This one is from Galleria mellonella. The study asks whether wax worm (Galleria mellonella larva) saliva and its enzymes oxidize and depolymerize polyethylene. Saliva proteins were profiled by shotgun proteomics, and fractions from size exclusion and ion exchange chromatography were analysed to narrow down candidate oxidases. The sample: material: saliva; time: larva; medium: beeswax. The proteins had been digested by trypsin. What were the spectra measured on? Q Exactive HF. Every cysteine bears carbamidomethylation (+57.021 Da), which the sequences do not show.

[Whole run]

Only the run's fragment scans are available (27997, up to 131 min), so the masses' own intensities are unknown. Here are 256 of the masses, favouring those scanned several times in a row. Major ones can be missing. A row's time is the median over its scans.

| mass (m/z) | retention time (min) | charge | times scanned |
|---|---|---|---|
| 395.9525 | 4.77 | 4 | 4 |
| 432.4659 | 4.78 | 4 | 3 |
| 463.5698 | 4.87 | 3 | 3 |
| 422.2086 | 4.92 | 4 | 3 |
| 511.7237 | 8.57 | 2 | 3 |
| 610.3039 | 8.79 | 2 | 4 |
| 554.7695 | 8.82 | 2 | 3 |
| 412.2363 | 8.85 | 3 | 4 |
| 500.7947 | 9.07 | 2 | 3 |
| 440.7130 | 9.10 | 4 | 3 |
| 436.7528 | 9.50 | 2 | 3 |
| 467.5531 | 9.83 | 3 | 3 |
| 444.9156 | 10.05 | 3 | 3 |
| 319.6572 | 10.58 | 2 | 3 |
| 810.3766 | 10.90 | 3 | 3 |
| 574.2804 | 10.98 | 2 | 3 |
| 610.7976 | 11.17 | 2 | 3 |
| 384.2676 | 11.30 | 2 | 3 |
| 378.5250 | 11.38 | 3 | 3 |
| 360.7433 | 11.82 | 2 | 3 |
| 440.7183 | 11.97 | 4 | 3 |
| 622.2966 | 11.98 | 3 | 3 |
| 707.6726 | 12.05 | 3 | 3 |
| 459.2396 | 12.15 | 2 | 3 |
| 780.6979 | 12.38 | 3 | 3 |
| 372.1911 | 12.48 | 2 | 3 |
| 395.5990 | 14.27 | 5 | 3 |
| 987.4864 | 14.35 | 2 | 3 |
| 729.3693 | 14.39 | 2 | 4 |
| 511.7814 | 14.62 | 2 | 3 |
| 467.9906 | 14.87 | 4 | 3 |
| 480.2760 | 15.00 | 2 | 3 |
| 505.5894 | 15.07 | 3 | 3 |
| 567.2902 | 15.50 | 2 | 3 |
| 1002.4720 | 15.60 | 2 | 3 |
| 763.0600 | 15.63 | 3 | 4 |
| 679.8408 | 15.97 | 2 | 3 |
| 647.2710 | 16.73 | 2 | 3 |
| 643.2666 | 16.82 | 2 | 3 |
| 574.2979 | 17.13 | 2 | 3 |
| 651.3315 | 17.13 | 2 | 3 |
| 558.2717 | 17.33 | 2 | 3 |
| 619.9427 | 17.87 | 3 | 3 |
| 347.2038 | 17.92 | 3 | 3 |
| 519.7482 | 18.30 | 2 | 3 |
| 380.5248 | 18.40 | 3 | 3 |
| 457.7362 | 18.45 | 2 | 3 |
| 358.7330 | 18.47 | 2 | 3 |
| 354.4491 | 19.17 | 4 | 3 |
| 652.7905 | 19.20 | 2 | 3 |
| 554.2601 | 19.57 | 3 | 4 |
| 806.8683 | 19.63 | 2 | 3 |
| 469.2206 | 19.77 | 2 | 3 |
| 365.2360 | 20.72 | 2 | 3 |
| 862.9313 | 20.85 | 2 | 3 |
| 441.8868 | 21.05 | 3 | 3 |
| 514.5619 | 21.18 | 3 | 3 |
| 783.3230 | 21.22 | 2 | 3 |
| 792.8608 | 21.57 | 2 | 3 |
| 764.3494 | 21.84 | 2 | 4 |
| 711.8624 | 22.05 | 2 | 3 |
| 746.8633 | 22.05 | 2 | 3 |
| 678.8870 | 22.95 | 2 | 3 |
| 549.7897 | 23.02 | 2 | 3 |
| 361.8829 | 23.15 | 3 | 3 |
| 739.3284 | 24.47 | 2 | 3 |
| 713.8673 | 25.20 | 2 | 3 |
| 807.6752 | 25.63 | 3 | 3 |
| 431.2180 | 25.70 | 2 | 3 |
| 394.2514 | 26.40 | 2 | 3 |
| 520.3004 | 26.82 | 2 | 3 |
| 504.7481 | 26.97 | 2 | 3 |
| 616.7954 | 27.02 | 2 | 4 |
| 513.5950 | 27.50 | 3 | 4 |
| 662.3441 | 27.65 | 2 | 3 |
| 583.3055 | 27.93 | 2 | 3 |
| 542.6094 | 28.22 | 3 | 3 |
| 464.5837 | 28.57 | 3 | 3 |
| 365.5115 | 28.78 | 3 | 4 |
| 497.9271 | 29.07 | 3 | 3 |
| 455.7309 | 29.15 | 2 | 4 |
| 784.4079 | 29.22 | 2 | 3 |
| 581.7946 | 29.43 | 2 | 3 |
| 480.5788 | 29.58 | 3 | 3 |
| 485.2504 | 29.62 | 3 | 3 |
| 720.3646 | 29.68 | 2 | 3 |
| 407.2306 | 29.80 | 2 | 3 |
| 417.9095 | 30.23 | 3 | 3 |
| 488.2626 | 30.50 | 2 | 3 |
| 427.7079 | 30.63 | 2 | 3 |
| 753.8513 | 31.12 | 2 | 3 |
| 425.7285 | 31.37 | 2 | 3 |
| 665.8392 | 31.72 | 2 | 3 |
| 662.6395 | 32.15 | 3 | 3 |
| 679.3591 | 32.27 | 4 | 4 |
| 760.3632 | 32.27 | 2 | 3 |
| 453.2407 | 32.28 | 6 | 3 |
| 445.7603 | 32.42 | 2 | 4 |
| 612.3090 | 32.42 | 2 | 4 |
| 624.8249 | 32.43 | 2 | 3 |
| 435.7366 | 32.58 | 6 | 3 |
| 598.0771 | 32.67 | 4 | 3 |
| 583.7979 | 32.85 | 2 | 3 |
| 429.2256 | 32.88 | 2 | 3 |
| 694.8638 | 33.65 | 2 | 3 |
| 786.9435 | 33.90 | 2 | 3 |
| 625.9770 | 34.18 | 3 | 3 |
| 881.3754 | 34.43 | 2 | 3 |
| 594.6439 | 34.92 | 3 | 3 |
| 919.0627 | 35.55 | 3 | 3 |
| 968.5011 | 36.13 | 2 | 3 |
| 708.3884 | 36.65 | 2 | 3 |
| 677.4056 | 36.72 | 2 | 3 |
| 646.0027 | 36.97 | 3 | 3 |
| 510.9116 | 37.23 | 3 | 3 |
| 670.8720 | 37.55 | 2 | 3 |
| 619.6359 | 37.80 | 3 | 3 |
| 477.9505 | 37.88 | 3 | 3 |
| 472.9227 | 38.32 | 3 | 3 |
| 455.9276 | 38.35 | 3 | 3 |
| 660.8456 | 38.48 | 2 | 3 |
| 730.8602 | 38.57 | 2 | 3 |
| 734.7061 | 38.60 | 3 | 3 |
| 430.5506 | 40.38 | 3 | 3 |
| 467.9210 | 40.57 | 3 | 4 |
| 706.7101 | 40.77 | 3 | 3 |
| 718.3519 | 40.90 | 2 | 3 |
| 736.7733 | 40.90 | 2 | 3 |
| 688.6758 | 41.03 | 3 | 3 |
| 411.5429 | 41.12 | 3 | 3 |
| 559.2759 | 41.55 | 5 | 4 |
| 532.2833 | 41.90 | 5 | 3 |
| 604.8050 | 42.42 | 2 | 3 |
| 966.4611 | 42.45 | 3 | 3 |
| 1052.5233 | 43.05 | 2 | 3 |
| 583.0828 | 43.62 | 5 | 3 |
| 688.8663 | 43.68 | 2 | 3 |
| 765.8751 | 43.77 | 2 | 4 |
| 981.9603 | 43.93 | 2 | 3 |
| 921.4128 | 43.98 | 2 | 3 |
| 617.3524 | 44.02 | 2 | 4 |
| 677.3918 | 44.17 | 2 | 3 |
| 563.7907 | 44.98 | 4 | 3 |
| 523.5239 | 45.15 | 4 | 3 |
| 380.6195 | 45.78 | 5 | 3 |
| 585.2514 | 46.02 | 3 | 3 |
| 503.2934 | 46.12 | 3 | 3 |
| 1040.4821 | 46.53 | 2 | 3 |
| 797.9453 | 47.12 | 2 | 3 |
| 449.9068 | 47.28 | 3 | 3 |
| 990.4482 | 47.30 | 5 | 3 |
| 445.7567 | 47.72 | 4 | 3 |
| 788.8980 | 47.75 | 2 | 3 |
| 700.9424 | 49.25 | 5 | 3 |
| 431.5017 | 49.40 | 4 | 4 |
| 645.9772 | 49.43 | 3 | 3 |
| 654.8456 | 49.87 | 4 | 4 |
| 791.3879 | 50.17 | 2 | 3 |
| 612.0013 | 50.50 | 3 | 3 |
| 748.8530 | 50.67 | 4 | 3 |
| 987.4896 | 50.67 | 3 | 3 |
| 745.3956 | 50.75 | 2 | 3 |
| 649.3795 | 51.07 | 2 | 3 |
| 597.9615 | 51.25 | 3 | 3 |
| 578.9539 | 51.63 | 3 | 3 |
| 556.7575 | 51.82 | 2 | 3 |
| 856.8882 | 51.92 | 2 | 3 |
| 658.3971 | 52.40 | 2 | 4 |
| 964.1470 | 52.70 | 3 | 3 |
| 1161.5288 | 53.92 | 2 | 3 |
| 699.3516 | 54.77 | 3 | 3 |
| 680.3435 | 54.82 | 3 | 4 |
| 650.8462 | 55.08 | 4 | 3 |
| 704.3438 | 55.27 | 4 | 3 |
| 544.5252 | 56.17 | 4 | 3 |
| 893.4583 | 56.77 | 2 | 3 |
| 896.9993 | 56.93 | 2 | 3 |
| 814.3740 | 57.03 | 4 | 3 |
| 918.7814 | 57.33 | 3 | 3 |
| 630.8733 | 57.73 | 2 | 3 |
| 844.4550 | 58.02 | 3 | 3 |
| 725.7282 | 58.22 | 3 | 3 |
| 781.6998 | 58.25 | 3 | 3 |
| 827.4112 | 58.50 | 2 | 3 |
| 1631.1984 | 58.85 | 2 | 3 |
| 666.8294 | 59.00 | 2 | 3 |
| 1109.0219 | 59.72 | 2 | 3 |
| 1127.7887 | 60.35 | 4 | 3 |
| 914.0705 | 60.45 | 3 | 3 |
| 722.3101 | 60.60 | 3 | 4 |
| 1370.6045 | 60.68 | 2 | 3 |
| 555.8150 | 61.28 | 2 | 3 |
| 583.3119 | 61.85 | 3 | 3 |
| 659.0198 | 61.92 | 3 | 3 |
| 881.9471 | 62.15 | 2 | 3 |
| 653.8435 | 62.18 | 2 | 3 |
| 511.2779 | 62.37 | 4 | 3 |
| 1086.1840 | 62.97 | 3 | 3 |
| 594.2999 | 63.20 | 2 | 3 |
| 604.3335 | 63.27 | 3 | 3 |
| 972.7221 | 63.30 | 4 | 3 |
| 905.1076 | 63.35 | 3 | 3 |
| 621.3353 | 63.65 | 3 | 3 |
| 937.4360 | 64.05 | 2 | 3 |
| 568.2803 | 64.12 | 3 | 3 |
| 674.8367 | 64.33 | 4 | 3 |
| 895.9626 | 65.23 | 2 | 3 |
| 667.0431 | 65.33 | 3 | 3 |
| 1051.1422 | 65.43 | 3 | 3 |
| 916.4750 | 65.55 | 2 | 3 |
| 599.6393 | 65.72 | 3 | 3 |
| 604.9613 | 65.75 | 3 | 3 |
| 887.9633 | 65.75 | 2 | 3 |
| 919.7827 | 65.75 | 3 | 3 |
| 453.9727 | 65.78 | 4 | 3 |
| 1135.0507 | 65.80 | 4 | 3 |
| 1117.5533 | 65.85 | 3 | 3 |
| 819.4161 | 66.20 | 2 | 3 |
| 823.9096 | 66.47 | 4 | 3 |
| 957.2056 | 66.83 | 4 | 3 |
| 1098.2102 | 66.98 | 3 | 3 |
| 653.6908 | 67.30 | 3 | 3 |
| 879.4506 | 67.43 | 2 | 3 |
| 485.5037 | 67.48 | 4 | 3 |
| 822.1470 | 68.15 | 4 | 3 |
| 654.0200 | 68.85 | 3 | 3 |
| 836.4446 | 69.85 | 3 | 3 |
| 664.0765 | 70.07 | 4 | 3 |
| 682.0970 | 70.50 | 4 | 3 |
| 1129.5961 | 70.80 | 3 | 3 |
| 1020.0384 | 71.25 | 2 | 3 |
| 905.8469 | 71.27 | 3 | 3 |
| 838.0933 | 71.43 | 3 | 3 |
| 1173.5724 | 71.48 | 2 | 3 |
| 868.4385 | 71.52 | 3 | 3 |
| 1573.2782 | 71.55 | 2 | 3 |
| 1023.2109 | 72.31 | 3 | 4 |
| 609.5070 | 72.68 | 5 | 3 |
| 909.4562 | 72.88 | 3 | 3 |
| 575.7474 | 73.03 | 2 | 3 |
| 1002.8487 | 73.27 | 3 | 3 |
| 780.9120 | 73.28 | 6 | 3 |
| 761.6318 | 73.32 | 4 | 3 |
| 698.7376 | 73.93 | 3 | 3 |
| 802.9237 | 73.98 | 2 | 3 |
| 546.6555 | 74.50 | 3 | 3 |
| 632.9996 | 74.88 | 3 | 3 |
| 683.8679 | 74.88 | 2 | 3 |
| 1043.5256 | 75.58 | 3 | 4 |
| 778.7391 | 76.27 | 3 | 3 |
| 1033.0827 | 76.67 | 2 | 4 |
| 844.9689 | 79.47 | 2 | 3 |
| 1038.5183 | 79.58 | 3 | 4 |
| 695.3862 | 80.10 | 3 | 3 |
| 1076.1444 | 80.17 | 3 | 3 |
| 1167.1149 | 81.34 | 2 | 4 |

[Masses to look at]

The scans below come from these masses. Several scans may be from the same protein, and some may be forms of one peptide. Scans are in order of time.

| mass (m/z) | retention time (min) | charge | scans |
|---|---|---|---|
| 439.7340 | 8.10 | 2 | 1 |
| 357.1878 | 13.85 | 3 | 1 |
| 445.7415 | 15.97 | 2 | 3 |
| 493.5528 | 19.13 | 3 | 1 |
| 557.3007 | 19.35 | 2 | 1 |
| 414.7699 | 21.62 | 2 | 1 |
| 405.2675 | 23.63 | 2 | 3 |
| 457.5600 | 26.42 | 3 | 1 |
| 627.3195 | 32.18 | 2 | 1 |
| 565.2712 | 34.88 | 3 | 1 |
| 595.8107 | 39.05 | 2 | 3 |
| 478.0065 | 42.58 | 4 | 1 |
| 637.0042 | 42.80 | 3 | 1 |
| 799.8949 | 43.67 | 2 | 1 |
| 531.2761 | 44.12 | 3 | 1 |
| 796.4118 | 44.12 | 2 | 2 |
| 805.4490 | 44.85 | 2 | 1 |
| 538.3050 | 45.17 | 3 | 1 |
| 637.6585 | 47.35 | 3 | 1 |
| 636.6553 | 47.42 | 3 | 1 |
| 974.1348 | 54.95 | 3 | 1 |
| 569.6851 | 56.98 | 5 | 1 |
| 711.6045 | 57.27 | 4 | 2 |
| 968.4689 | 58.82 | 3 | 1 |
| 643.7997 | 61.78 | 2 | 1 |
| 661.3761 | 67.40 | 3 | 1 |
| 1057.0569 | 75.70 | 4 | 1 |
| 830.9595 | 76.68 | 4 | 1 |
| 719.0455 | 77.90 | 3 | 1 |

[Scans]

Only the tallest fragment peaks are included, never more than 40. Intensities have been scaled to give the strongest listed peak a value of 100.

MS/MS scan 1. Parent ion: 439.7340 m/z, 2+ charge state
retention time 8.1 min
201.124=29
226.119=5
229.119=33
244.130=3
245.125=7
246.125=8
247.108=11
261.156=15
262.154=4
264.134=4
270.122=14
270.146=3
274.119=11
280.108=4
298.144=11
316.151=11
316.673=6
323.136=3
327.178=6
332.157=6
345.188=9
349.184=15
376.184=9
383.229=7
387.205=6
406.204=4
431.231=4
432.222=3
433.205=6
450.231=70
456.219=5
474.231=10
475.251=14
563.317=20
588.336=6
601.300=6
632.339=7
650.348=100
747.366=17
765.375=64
Candidate sequences:
1. LDSLTSSR 99%
What each peak is: 650.348 y6, 450.231 y4, 765.375 y7, 229.119 b2, 201.124 a2, 563.317 y5, 747.366 y7-18, 349.184 y3, 298.144 b3-18, 316.151 b3, 245.125 y2-17, 632.339 y6-18, 332.157 y3-17, 316.673 y6-18^2, 433.205 y4-17, 262.154 y2, 432.222 y4-18

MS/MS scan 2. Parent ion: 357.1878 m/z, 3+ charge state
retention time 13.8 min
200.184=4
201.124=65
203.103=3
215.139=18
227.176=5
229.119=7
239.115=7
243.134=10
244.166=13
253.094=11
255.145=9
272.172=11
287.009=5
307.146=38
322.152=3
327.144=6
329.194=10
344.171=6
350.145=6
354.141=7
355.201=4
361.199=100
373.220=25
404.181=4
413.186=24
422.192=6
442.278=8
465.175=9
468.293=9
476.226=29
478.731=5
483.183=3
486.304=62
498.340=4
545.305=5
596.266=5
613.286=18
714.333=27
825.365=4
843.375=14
Candidate sequences:
1. LIETHDWR 99%
What each peak is: 361.199 y2, 307.146 y4^2, 476.226 y3, 714.333 y5, 413.186 y6-18^2, 215.139 internal IE-28, 613.286 y4, 843.375 y6, 253.094 internal HD, 243.134 internal IE, 239.115 internal TH, 354.141 internal THD, 422.192 y6^2, 344.171 y2-17, 227.176 b2, 478.731 y7^2, 825.365 y6-18, 483.183 internal ETHD

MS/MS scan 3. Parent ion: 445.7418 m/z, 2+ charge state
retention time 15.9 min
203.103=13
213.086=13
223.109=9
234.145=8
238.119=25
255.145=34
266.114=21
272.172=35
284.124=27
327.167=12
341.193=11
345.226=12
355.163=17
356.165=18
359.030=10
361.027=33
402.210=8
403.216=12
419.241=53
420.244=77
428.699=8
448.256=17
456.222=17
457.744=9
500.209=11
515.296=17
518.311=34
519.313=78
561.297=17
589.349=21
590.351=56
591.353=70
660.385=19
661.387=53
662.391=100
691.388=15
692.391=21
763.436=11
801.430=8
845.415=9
Candidate sequences:
1. ETAAVFPR 99%
What each peak is: 419.241 y3, 272.172 y2, 518.311 y4, 255.145 y2-17, 284.124 b3-18, 589.349 y5, 660.385 y6, 355.163 b4-18, 203.103 a2, 213.086 b2-18

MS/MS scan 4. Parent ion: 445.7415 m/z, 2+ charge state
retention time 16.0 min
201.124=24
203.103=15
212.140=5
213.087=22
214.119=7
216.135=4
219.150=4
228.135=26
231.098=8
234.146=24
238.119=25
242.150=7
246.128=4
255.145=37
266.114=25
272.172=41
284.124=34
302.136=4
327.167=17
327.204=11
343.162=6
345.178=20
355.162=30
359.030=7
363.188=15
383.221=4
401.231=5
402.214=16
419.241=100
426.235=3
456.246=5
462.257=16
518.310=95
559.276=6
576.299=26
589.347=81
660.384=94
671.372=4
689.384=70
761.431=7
The same precursor as scan 3 and at about the same time. The peaks in common include that scan's y2, y3, y4, y5 and y6.
Candidate sequences:
1. ETAAVFPR 99%
What each peak is: 419.241 y3, 518.310 y4, 660.384 y6, 589.347 y5, 272.172 y2, 255.145 y2-17, 284.124 b3-18, 355.162 b4-18, 213.087 b2-18, 402.214 y3-17, 203.103 a2, 231.098 b2, 242.150 internal AAV, 761.431 y7, 401.231 y3-18, 302.136 b3
Apparently also in the isolation window: SILNVESK [z=2] - 201.124 b2, 234.146 y2, 363.188 y3, 462.257 y4, 576.299 y5, 689.384 y6

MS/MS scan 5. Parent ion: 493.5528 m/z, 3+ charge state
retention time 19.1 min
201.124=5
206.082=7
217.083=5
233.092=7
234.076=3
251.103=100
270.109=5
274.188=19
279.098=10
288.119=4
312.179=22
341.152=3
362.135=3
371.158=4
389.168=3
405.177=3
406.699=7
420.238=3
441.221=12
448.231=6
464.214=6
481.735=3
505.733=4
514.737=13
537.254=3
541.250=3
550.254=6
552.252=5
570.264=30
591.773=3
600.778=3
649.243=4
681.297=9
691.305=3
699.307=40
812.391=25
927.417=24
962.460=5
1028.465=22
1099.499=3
Candidate sequences:
1. DYTATDLEEEHR 99%
What each peak is: 251.103 a2, 699.307 y5, 570.264 y4, 812.391 y6, 927.417 y7, 1028.465 y8, 312.179 y2, 514.737 y8^2, 441.221 y3, 279.098 b2, 681.297 y5-18, 406.699 y6^2, 550.254 y9^2, 464.214 y7^2, 217.083 internal TD, 270.109 internal ATD-18, 552.252 y4-18, 505.733 y8-18^2, 288.119 internal ATD, 649.243 b6-18, 389.168 internal TATD, 341.152 y5-18^2, 362.135 b3-18, 591.773 y10-18^2, 600.778 y10^2, 541.250 y9-18^2, 1099.499 y9

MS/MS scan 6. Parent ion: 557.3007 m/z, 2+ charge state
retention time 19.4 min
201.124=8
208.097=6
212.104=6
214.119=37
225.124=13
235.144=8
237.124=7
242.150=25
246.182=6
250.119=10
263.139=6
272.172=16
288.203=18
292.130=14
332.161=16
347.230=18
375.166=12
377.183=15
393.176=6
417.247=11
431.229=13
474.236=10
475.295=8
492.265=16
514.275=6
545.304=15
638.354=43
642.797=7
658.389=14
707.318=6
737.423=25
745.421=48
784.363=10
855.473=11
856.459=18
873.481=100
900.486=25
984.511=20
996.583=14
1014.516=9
Candidate sequences:
1. VNYVYQTVK 99%
What each peak is: 638.354 y5, 214.119 b2, 900.486 y7, 737.423 y6, 347.230 y3, 377.183 b3, 375.166 internal YQT-18, 393.176 internal YQT, 246.182 y2

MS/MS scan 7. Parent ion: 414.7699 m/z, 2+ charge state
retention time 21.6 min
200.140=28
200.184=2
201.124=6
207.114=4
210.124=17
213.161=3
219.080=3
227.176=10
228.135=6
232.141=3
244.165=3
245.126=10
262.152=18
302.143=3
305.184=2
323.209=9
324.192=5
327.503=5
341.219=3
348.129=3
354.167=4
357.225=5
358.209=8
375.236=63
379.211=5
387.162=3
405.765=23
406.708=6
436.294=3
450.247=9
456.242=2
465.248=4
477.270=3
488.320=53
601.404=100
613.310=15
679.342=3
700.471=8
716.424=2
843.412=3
Candidate sequences:
1. QVLILSR 98%
What each peak is: 601.404 y5, 375.236 y3, 488.320 y4, 200.140 a2, 405.765 precursor-18^2, 262.152 y2, 210.124 b2-18, 227.176 internal LI, 245.126 y2-17, 323.209 b3-18, 358.209 y3-17, 700.471 y6, 201.124 internal LS, 228.135 b2, 324.192 b3-17, 357.225 y3-18, 436.294 b4-18, 213.161 internal VL, 341.219 b3

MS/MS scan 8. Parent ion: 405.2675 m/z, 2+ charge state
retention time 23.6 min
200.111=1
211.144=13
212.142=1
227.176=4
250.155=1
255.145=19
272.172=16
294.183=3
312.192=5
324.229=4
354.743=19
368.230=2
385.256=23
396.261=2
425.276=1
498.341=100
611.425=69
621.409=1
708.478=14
Candidate sequences:
1. TPIIIPR 99%
What each peak is: 498.341 y4, 611.425 y5, 385.256 y3, 354.743 y6^2, 255.145 y2-17, 272.172 y2, 708.478 y6, 211.144 internal PI, 312.192 b3, 227.176 internal II, 324.229 internal PII, 294.183 b3-18, 368.230 y3-17, 396.261 precursor-18^2, 425.276 b4

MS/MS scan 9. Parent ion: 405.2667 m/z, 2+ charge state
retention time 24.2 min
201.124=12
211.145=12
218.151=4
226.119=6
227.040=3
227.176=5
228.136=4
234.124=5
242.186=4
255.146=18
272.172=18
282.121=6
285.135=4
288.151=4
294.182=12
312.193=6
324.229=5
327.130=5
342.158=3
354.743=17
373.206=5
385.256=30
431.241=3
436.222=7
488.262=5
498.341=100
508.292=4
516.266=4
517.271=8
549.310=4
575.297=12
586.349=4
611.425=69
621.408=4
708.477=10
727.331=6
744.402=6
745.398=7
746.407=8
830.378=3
Same precursor as scan 8. The peaks in common include that scan's b3, y2, y3, y4, y5, y6 and y6^2.
Candidate sequences:
1. TPIIIPR 99%
What each peak is: 498.341 y4, 611.425 y5, 385.256 y3, 255.146 y2-17, 272.172 y2, 354.743 y6^2, 211.145 internal PI, 294.182 b3-18, 708.477 y6, 312.193 b3, 324.229 internal PII, 227.176 internal II

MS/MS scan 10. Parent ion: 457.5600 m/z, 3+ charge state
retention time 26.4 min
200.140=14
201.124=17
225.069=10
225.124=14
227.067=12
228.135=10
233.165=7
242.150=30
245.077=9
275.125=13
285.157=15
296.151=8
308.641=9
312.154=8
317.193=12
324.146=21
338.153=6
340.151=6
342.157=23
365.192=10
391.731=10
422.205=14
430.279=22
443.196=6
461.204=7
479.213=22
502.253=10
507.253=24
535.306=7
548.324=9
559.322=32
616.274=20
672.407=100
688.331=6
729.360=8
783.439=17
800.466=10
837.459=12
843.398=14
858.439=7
Candidate sequences:
1. EDIGINLHHWH 99%
What each peak is: 507.253 y8^2, 342.157 y2, 479.213 y3, 324.146 y2-18, 616.274 y4, 285.157 internal GIN, 422.205 y6^2, 843.398 y6, 227.067 b2-18, 502.253 internal NLHH, 365.192 internal NLH, 245.077 b2, 308.641 y4^2, 729.360 y5, 461.204 y3-18, 340.151 b3-18

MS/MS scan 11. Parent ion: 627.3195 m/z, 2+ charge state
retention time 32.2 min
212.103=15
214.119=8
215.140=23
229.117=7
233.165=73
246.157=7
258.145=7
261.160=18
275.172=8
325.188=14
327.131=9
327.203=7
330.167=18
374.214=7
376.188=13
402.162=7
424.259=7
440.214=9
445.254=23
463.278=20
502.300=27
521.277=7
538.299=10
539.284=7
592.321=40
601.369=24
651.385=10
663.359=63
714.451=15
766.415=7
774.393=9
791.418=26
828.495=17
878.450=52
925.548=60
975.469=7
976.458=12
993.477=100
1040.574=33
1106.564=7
Candidate sequences:
1. FLDSQAFAQAR 99%
What each peak is: 993.477 y9, 233.165 a2, 663.359 y6, 878.450 y8, 592.321 y5, 791.418 y7, 445.254 y4, 261.160 b2, 376.188 b3, 976.458 y9-17, 774.393 y7-17, 1106.564 y10, 229.117 internal LD, 975.469 y9-18, 246.157 y2, 402.162 internal DSQA, 374.214 y3
Apparently also in the isolation window: TLDPNLVNIQK [z=2] - 215.140 b2, 275.172 y2, 330.167 b3, 502.300 y4, 601.369 y5, 714.451 y6, 828.495 y7, 925.548 y8, 1040.574 y9

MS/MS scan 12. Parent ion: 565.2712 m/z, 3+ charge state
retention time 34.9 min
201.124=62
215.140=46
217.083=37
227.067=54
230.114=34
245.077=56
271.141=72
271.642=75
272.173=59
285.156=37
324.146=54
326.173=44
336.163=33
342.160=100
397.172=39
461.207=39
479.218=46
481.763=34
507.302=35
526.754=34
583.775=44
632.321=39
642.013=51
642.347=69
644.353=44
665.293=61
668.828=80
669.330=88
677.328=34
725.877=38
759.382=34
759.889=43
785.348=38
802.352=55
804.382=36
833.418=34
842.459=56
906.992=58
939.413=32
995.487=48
Compared with scan 10, the neutral mass is about 323.13 Da heavier. Recurring here: scan 10's b2, y2 and y3. Shifted by that mass, divided by the ion's charge: that scan's y4 to 939.413 (y6 here), y6^2 to 583.775 (y8^2 here), y8^2 to 668.828 (y10^2 here).
Candidate sequences:
1. EDIGINLHHWHWH 99%
What each peak is: 342.160 y2, 669.330 y10^2 iso1, 668.828 y10^2, 665.293 y4, 245.077 b2, 802.352 y5, 227.067 b2-18, 324.146 y2-18, 479.218 y3, 583.775 y8^2, 397.172 b4-18, 461.207 y3-18, 285.156 internal GIN, 217.083 a2, 526.754 y7^2, 939.413 y6

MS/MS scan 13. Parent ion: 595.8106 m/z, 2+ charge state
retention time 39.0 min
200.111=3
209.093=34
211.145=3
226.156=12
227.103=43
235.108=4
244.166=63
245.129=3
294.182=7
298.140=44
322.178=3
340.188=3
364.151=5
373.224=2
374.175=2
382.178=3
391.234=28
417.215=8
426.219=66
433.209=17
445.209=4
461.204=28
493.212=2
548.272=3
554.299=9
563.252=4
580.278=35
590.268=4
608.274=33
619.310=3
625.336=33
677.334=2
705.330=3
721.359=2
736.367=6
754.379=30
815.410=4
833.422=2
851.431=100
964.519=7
Candidate sequences:
1. EPIPEAYFPK 99%
What each peak is: 851.431 y7, 426.219 y7^2, 244.166 y2, 298.140 internal PEA, 227.103 b2, 209.093 b2-18, 625.336 y5, 608.274 internal PEAYF, 754.379 y6, 391.234 y3, 461.204 internal PEAY, 226.156 y2-18, 554.299 y4, 417.215 y7-18^2, 964.519 y8, 736.367 y6-18, 364.151 internal EAY, 235.108 internal AY, 245.129 internal FP, 382.178 internal AYF, 340.188 b3, 548.272 b5-18, 322.178 b3-18, 211.145 internal PI, 705.330 internal PEAYFP, 619.310 b6-18, 373.224 y3-18, 833.422 y7-18

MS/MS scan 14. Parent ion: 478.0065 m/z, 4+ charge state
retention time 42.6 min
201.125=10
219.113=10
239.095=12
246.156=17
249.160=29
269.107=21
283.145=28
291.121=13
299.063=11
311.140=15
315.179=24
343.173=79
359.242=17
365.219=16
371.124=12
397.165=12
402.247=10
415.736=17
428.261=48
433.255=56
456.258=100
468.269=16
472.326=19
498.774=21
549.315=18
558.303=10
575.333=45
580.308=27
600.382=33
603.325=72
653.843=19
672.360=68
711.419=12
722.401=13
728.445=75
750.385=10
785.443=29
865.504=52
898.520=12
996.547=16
Candidate sequences:
1. RGELFFYMHQQIIAR 99%
What each peak is: 456.258 b4, 343.173 b3, 728.445 y6, 603.325 b5, 433.255 y7^2, 865.504 y7, 428.261 a4, 575.333 a5, 600.382 y5, 283.145 internal FY-28, 580.308 y9^2, 315.179 a3, 498.774 y8^2, 269.107 internal MH, 472.326 y4, 653.843 y10^2, 246.156 y2, 359.242 y3, 996.547 y8, 311.140 internal FY, 711.419 y6-17, 397.165 internal MHQ

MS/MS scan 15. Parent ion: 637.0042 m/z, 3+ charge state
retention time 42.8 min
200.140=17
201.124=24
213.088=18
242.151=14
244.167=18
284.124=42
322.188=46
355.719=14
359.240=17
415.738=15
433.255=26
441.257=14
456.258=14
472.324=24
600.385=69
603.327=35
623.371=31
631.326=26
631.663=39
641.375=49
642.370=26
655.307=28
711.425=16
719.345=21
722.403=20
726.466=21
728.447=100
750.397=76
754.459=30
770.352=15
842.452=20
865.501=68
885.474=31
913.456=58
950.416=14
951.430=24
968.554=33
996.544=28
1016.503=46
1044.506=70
Same neutral mass as scan 14, in a different charge state and at about the same time. The peaks in common include that scan's b5, y3, y4, y5, y6, y7, y7^2 and y8.
Candidate sequences:
1. RGELFFYMHQQIIAR 99%
What each peak is: 728.447 y6, 750.397 b6, 1044.506 b8, 600.385 y5, 865.501 y7, 913.456 b7, 1016.503 a8, 631.663 precursor-17^3 iso1, 603.327 b5, 655.307 b10^2, 996.544 y8, 631.326 precursor-17^3, 433.255 y7^2, 472.324 y4, 719.345 b11^2, 722.403 a6, 359.240 y3, 711.425 y6-17, 242.151 internal QI, 456.258 b4

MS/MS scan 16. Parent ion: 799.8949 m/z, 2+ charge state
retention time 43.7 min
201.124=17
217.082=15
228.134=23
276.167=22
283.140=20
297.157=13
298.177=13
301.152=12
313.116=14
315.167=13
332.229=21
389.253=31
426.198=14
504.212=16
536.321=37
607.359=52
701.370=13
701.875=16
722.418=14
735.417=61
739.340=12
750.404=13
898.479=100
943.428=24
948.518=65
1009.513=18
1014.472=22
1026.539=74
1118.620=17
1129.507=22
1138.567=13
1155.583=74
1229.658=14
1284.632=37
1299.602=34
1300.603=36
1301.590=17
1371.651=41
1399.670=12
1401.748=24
Candidate sequences:
1. GGLSEEQYQAFLTR 99%
What each peak is: 898.479 y7, 1155.583 y9, 1026.539 y8, 735.417 y6, 607.359 y5, 1371.651 y11, 536.321 y4, 1284.632 y10, 389.253 y3, 228.134 b3, 276.167 y2, 1009.513 y8-17, 201.124 internal LS, 217.082 internal SE, 426.198 b5-18, 297.157 b4-18, 1138.567 y9-17, 315.167 b4

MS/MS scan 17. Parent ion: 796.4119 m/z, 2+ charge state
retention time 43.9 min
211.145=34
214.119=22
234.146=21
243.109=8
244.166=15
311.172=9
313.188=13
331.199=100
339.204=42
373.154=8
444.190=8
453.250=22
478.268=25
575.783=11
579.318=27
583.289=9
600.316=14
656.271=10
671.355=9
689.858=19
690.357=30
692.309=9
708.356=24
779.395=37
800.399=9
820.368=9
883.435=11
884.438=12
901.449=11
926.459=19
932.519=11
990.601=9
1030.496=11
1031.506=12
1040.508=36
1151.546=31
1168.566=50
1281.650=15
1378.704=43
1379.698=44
Candidate sequences:
1. NVPIQNFAETFPSK 99%
What each peak is: 331.199 y3, 1168.566 y10, 1379.698 y12 iso1, 1378.704 y12, 339.204 internal PIQ, 779.395 y7, 1040.508 y9, 211.145 internal PI, 1151.546 y10-17, 690.357 y12^2 iso1, 579.318 y5, 478.268 y4, 708.356 y6, 453.250 internal PIQN, 214.119 b2, 234.146 y2, 689.858 y12^2, 926.459 y8, 1281.650 y11, 600.316 internal PIQNF, 313.188 y3-18, 575.783 y10-18^2, 671.355 internal PIQNFA, 311.172 b3, 243.109 internal QN

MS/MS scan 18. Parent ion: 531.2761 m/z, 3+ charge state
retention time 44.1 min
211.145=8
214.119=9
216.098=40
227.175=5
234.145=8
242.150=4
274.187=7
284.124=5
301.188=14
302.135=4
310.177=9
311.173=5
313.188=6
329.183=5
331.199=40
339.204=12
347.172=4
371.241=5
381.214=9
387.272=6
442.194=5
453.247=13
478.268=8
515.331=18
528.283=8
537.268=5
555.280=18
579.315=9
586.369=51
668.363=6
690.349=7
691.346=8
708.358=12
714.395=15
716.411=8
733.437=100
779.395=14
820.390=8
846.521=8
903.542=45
The same neutral mass as scan 17, in a different charge state and at about the same time. Shared peaks include that scan's b2, b3, y2, y3, y4, y5, y6 and y7.
Candidate sequences:
1. NVPIQNFAETFPSK 99%
What each peak is: 331.199 y3, 779.395 y7, 453.247 internal PIQN, 708.358 y6, 339.204 internal PIQ, 214.119 b2, 579.315 y5, 478.268 y4, 234.145 y2, 690.349 y6-18, 313.188 y3-18, 311.173 b3, 284.124 internal AET-18, 302.135 internal AET
Apparently also in the isolation window: SAGLFAQLVR [z=2] - 216.098 b3, 274.187 y2, 329.183 b4, 387.272 y3, 515.331 y4, 586.369 y5, 733.437 y6, 846.521 y7, 903.542 y8

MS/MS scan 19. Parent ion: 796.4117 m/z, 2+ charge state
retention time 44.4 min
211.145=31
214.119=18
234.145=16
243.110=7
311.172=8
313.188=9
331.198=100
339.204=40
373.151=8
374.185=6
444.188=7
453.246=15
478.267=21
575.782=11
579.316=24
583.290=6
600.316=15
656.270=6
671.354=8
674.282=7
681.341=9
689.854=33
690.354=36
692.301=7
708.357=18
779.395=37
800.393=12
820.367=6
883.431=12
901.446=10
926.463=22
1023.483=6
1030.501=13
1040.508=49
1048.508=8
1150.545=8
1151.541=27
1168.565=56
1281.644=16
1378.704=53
Same precursor as scan 17. Shared peaks include scan 17's y6, y7, y8, y9, y10, y11, y12 and y12^2.
Candidate sequences:
1. NVPIQNFAETFPSK 99%
What each peak is: 331.198 y3, 1168.565 y10, 1378.704 y12, 1040.508 y9, 339.204 internal PIQ, 779.395 y7, 690.354 y6-18, 689.854 y12^2, 211.145 internal PI, 1151.541 y10-17, 579.316 y5, 926.463 y8, 478.267 y4, 214.119 b2, 708.357 y6, 234.145 y2, 1281.644 y11, 453.246 internal PIQN, 600.316 internal PIQNF, 575.782 y10-18^2, 313.188 y3-18, 681.341 y12-17^2, 1150.545 y10-18, 311.172 b3, 671.354 internal PIQNFA, 243.110 internal QN, 1023.483 y9-17

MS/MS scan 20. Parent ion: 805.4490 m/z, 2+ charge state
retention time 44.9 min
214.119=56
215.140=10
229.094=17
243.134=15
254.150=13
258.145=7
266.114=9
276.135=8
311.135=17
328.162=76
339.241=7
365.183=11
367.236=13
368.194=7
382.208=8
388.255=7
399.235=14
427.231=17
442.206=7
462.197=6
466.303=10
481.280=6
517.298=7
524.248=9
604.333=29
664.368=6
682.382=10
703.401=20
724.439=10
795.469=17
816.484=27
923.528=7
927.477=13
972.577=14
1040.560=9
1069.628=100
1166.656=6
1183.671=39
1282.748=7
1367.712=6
Candidate sequences:
1. VNNVNPGVIVSELQK 99%
What each peak is: 1069.628 y10, 328.162 b3, 214.119 b2, 1183.671 y11, 604.333 y5, 816.484 y7, 703.401 y6, 229.094 internal NN, 427.231 b4, 311.135 b3-17, 243.134 internal EL, 972.577 y9, 399.235 a4, 367.236 internal PGVI, 254.150 internal PGV, 215.140 internal EL-28, 466.303 internal PGVIV, 524.248 b5-17, 517.298 y4, 1282.748 y12, 258.145 y2-17, 388.255 y3, 442.206 internal NNVN, 368.194 internal VNPG

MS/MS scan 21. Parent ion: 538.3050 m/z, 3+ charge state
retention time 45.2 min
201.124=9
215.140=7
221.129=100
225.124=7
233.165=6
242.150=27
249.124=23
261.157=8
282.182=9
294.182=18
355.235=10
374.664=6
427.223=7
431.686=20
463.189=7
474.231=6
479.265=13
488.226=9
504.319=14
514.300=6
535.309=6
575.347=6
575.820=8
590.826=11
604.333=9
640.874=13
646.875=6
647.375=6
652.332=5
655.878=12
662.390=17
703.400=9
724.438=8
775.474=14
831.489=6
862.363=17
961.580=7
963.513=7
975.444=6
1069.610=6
Candidate sequences:
1. VNNVNPGVIVSELQK as its M+3 isotope 60%
What each peak is: 703.400 y6, 604.333 y5, 427.223 b4, 535.309 y10^2, 1069.610 y10

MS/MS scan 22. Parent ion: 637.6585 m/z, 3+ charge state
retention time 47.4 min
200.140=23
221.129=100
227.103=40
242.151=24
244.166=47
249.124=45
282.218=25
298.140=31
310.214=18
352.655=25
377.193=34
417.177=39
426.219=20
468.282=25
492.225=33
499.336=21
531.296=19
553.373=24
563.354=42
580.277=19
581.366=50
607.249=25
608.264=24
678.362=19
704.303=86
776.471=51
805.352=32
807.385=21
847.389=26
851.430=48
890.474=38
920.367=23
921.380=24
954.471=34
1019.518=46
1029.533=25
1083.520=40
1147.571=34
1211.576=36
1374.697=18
Candidate sequences:
1. FNNWREPIPEAYFPK as its M+3 isotope 55%
What each peak is: 851.430 y7, 244.166 y2, 954.471 precursor^2, 847.389 b6, 426.219 y7^2, 531.296 y9^2

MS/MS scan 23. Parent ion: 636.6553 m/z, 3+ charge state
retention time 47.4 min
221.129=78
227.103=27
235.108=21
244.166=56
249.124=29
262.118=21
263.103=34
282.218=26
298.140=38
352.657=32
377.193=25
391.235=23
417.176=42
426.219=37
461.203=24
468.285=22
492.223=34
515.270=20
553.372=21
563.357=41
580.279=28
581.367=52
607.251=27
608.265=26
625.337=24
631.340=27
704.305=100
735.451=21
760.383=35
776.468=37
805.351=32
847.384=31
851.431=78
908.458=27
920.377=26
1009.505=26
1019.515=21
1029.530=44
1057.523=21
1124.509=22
Relative to scan 13, the neutral mass is about 717.34 Da heavier. The peaks in common include that scan's y2, y3, y5, y7 and y7^2. Moved by the same mass: that scan's b3 to 1057.523 (b8 here).
Candidate sequences:
1. FNNWREPIPEAYFPK 90%
What each peak is: 851.431 y7, 244.166 y2, 1029.530 a8, 298.140 internal PEA, 426.219 y7^2, 847.384 b6, 625.337 y5, 461.203 internal PEAY, 391.235 y3, 1057.523 b8, 262.118 b2

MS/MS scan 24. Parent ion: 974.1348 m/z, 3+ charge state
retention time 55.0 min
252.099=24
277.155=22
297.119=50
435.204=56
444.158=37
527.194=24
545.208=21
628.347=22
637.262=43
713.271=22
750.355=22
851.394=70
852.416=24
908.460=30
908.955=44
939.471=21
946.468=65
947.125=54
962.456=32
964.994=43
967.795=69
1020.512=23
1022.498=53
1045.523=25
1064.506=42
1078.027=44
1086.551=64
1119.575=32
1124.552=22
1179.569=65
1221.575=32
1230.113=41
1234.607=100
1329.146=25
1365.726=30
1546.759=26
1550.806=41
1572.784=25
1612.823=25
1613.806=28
Candidate sequences:
1. QANM(+15.99)TWQDLNRPVDGLNVTISDMER as its M+1 isotope 95%
What each peak is: 1234.607 y11, 851.394 y7, 967.795 precursor-18^3, 1179.569 y20^2, 1086.551 y19^2, 435.204 y3, 1022.498 y18^2, 297.119 b3-17, 908.955 y16^2 iso1, 1078.027 y19-17^2, 964.994 y17^2, 637.262 y5, 1064.506 y9, 1230.113 y21^2, 444.158 b4-17, 1221.575 y21-17^2, 908.460 y16^2, 750.355 y6, 545.208 b5-17

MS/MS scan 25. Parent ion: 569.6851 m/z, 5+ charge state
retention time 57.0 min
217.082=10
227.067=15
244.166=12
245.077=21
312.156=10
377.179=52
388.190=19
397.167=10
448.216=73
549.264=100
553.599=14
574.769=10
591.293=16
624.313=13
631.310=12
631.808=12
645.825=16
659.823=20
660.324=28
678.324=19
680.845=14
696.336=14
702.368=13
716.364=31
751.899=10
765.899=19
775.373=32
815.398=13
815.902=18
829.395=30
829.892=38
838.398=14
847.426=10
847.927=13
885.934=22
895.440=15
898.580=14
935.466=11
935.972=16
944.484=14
Candidate sequences:
1. EDIGINLHHWHWHLVYPFTASDR as its M+1 isotope 90%
What each peak is: 549.264 y5, 448.216 y4, 377.179 y3, 829.892 b13-17^2, 775.373 y7-18, 829.395 b13-18^2, 885.934 b14-18^2, 245.077 b2, 388.190 y7-18^2, 678.324 y6-18, 935.972 b15-18^2 iso1, 227.067 b2-18, 696.336 y6, 838.398 b13^2, 944.484 b15^2, 935.466 b15-18^2, 217.082 a2

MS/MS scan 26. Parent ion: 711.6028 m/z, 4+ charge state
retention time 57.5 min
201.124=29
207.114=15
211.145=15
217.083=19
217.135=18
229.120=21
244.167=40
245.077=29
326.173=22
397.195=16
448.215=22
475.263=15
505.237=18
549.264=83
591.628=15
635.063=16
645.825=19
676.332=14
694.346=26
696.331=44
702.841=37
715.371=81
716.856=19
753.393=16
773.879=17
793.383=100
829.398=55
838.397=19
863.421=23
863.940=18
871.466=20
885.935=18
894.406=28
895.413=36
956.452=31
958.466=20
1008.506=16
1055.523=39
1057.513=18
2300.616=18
Candidate sequences:
1. EDIGINLHHWHWHLVYPFTASDR 90%
What each peak is: 793.383 y7, 549.264 y5, 696.331 y6, 1055.523 y9, 956.452 y8, 245.077 b2, 201.124 internal DI-28, 448.215 y4, 229.120 internal DI, 217.083 a2, 838.397 b13^2, 885.935 b14-18^2, 397.195 y7^2

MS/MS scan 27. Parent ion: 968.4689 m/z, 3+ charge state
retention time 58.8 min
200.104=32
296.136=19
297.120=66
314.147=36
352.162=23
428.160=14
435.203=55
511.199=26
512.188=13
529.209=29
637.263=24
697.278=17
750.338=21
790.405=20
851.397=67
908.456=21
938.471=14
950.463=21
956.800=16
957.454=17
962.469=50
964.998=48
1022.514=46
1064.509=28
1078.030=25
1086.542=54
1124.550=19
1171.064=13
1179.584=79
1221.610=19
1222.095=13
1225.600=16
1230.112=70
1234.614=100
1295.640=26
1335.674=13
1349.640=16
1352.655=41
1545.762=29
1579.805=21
Candidate sequences:
1. QANMTWQDLNRPVDGLNVTISDMER 99%
What each peak is: 1234.614 y11, 1179.584 y20^2, 1230.112 y21^2, 851.397 y7, 297.120 b3-17, 435.203 y3, 1086.542 y19^2, 962.469 precursor-18^3, 964.998 y17^2, 1022.514 y18^2, 1352.655 y23^2, 314.147 b3, 200.104 b2, 529.209 b5-17, 1545.762 y14, 1064.509 y9, 1078.030 y19-17^2, 637.263 y5, 950.463 y8, 908.456 y16^2, 296.136 b3-18, 1349.640 y12, 428.160 b4-17, 1171.064 y20-17^2

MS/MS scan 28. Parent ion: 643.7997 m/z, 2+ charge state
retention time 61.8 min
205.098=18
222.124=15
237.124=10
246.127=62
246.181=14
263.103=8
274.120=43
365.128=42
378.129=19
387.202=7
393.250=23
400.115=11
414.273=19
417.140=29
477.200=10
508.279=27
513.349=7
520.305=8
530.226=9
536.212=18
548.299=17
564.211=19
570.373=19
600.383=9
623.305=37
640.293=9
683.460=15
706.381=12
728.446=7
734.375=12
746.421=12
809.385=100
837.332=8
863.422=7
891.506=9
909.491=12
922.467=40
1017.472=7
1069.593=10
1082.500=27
Candidate sequences:
1. GFCLWDDFVK 99%
What each peak is: 809.385 y6, 246.127 internal CL-28, 274.120 internal CL, 365.128 b3, 922.467 y7, 623.305 y5, 417.140 internal WDD, 508.279 y4, 1082.500 y8, 393.250 y3, 378.129 internal DDF, 564.211 internal WDDF, 205.098 b2, 246.181 y2, 477.200 internal DDFV, 530.226 internal LWDD, 263.103 internal DF

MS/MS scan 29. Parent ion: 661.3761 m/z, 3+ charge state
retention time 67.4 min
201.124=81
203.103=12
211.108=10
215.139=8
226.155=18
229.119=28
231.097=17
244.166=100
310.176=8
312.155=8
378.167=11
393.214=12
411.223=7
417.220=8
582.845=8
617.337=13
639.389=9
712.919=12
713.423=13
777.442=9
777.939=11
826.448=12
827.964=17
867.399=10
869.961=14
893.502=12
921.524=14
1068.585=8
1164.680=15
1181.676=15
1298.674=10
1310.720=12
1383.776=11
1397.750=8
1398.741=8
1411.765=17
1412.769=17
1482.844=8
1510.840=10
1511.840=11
Candidate sequences: no confident match

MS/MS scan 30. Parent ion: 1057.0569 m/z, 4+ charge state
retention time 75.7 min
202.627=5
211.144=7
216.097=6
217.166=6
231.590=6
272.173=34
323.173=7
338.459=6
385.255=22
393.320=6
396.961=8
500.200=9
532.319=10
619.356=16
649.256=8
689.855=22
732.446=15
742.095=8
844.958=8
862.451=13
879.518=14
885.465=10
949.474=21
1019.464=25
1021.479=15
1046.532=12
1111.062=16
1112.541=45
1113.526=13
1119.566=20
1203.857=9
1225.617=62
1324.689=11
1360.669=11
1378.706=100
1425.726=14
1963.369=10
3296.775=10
Candidate sequences:
1. FGEEADEKIPLKPLSNPPQFPIASQLPTDADFSLFLPR 60%
What each peak is: 1378.706 y12, 272.173 y2, 1019.464 b9, 689.855 y12^2, 385.255 y3, 1119.566 b20^2, 1111.062 b20-17^2, 732.446 y6, 1425.726 y26-18^2, 879.518 y7, 1360.669 y12-18, 532.319 y4, 500.200 internal PTDAD, 649.256 b6, 323.173 internal PPQ, 211.144 internal IP, 216.097 internal SQ

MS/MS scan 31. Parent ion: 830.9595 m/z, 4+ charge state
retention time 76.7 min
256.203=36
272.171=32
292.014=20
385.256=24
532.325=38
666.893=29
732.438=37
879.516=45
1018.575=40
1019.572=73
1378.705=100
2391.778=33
Candidate sequences:
1. IPLKPLSNPPQFPIASQLPTDADFSLFLPR as its M+1 isotope 55%
What each peak is: 1378.705 y12, 879.516 y7, 532.325 y4, 732.438 y6, 272.171 y2, 666.893 b12^2, 385.256 y3

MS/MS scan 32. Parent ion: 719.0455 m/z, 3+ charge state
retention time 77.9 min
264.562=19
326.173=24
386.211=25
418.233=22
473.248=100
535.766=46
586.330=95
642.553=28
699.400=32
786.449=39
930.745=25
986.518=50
Candidate sequences:
1. PLDIDTLGNMVEASILSPNR 90%
What each peak is: 473.248 y4, 586.330 y5, 986.518 y9, 786.449 y7, 386.211 y3, 326.173 b3

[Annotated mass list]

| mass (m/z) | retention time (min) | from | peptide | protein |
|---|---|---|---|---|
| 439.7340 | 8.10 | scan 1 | LDSLTSSR | Phenoloxidase subunit 2 (Q6UEH6) |
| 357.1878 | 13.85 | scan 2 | LIETHDWR | Glucose-1-phosphatase-like (A0A6J1WSS3) |
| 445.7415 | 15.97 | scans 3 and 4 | ETAAVFPR | Phenoloxidase subunit 2 (Q6UEH6) |
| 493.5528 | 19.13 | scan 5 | DYTATDLEEEHR | Phenoloxidase subunit 2 (Q6UEH6) |
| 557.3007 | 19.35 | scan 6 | VNYVYQTVK | Glucose-1-phosphatase-like (A0A6J1WSS3) |
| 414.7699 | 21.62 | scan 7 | QVLILSR | Glucose-1-phosphatase-like (A0A6J1WSS3) |
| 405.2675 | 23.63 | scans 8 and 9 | TPIIIPR | Phenoloxidase subunit 2 (Q6UEH6) |
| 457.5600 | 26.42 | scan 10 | EDIGINLHHWH | a variant or close relative of Phenoloxidase subunit 2 (Q6UEH6) |
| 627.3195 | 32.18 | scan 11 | FLDSQAFAQAR | Phenoloxidase subunit 2 (Q6UEH6) |
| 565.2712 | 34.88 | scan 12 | EDIGINLHHWHWH | a variant or close relative of Phenoloxidase subunit 2 (Q6UEH6) |
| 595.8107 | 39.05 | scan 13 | EPIPEAYFPK | Phenoloxidase subunit 2 (Q6UEH6) |
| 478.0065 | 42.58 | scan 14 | RGELFFYMHQQIIAR | Phenoloxidase subunit 2 (Q6UEH6) |
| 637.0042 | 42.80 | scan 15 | RGELFFYMHQQIIAR | Phenoloxidase subunit 2 (Q6UEH6) |
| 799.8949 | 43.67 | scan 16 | GGLSEEQYQAFLTR | 3-oxoacyl-[acyl-carrier-protein] reductase FabG-like (A0A6J1X245) |
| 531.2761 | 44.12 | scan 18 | NVPIQNFAETFPSK | Phenoloxidase subunit 2 (Q6UEH6) |
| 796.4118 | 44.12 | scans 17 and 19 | NVPIQNFAETFPSK | Phenoloxidase subunit 2 (Q6UEH6) |
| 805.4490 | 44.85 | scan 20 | VNNVNPGVIVSELQK | 3-oxoacyl-[acyl-carrier-protein] reductase FabG-like (A0A6J1X245) |
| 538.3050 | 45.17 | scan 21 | VNNVNPGVIVSELQK as its M+3 isotope (uncertain) | 3-oxoacyl-[acyl-carrier-protein] reductase FabG-like (A0A6J1X245), if the peptide is right |
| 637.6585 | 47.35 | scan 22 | FNNWREPIPEAYFPK as its M+3 isotope (uncertain) | Phenoloxidase subunit 2 (Q6UEH6), if the peptide is right |
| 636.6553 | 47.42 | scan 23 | FNNWREPIPEAYFPK | Phenoloxidase subunit 2 (Q6UEH6) |
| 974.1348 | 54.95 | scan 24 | QANM(+15.99)TWQDLNRPVDGLNVTISDMER as its M+1 isotope | Phenoloxidase subunit 2 (Q6UEH6) |
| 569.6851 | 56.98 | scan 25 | EDIGINLHHWHWHLVYPFTASDR as its M+1 isotope | a variant or close relative of Phenoloxidase subunit 2 (Q6UEH6) |
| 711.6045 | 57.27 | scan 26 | EDIGINLHHWHWHLVYPFTASDR | a variant or close relative of Phenoloxidase subunit 2 (Q6UEH6) |
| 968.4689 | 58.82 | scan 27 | QANMTWQDLNRPVDGLNVTISDMER | Phenoloxidase subunit 2 (Q6UEH6) |
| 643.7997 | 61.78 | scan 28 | GFCLWDDFVK | Glucose-1-phosphatase-like (A0A6J1WSS3) |
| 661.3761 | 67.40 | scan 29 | no label | - |
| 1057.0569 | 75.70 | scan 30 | FGEEADEKIPLKPLSNPPQFPIASQLPTDADFSLFLPR (uncertain) | Phenoloxidase subunit 2 (Q6UEH6), if the peptide is right |
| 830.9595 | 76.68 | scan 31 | IPLKPLSNPPQFPIASQLPTDADFSLFLPR as its M+1 isotope (uncertain) | Phenoloxidase subunit 2 (Q6UEH6), if the peptide is right |
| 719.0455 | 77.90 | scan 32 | PLDIDTLGNMVEASILSPNR | Phenoloxidase subunit 2 (Q6UEH6) |

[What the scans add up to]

- Scans 1, 3, 4, 5, 8, 9, 10, 11, 12, 13, 14, 15, 17, 18, 19, 23, 24, 25, 26, 27 and 32: 14 peptides of Phenoloxidase subunit 2 (Q6UEH6) or of its close relatives. Scans 22, 30 and 31 may belong here too.
- Scans 2, 6, 7 and 28: 4 peptides of Glucose-1-phosphatase-like (LOC113518005, A0A6J1WSS3). These scans cover residues 25-31, 240-247, 345-353 and 383-392 of its 398 residues.
- Scans 16 and 20: 2 peptides of 3-oxoacyl-[acyl-carrier-protein] reductase FabG-like (LOC113521981, A0A6J1X245). These scans cover residues 177-191 and 193-206 of its 254 residues. Scan 21 may belong here too.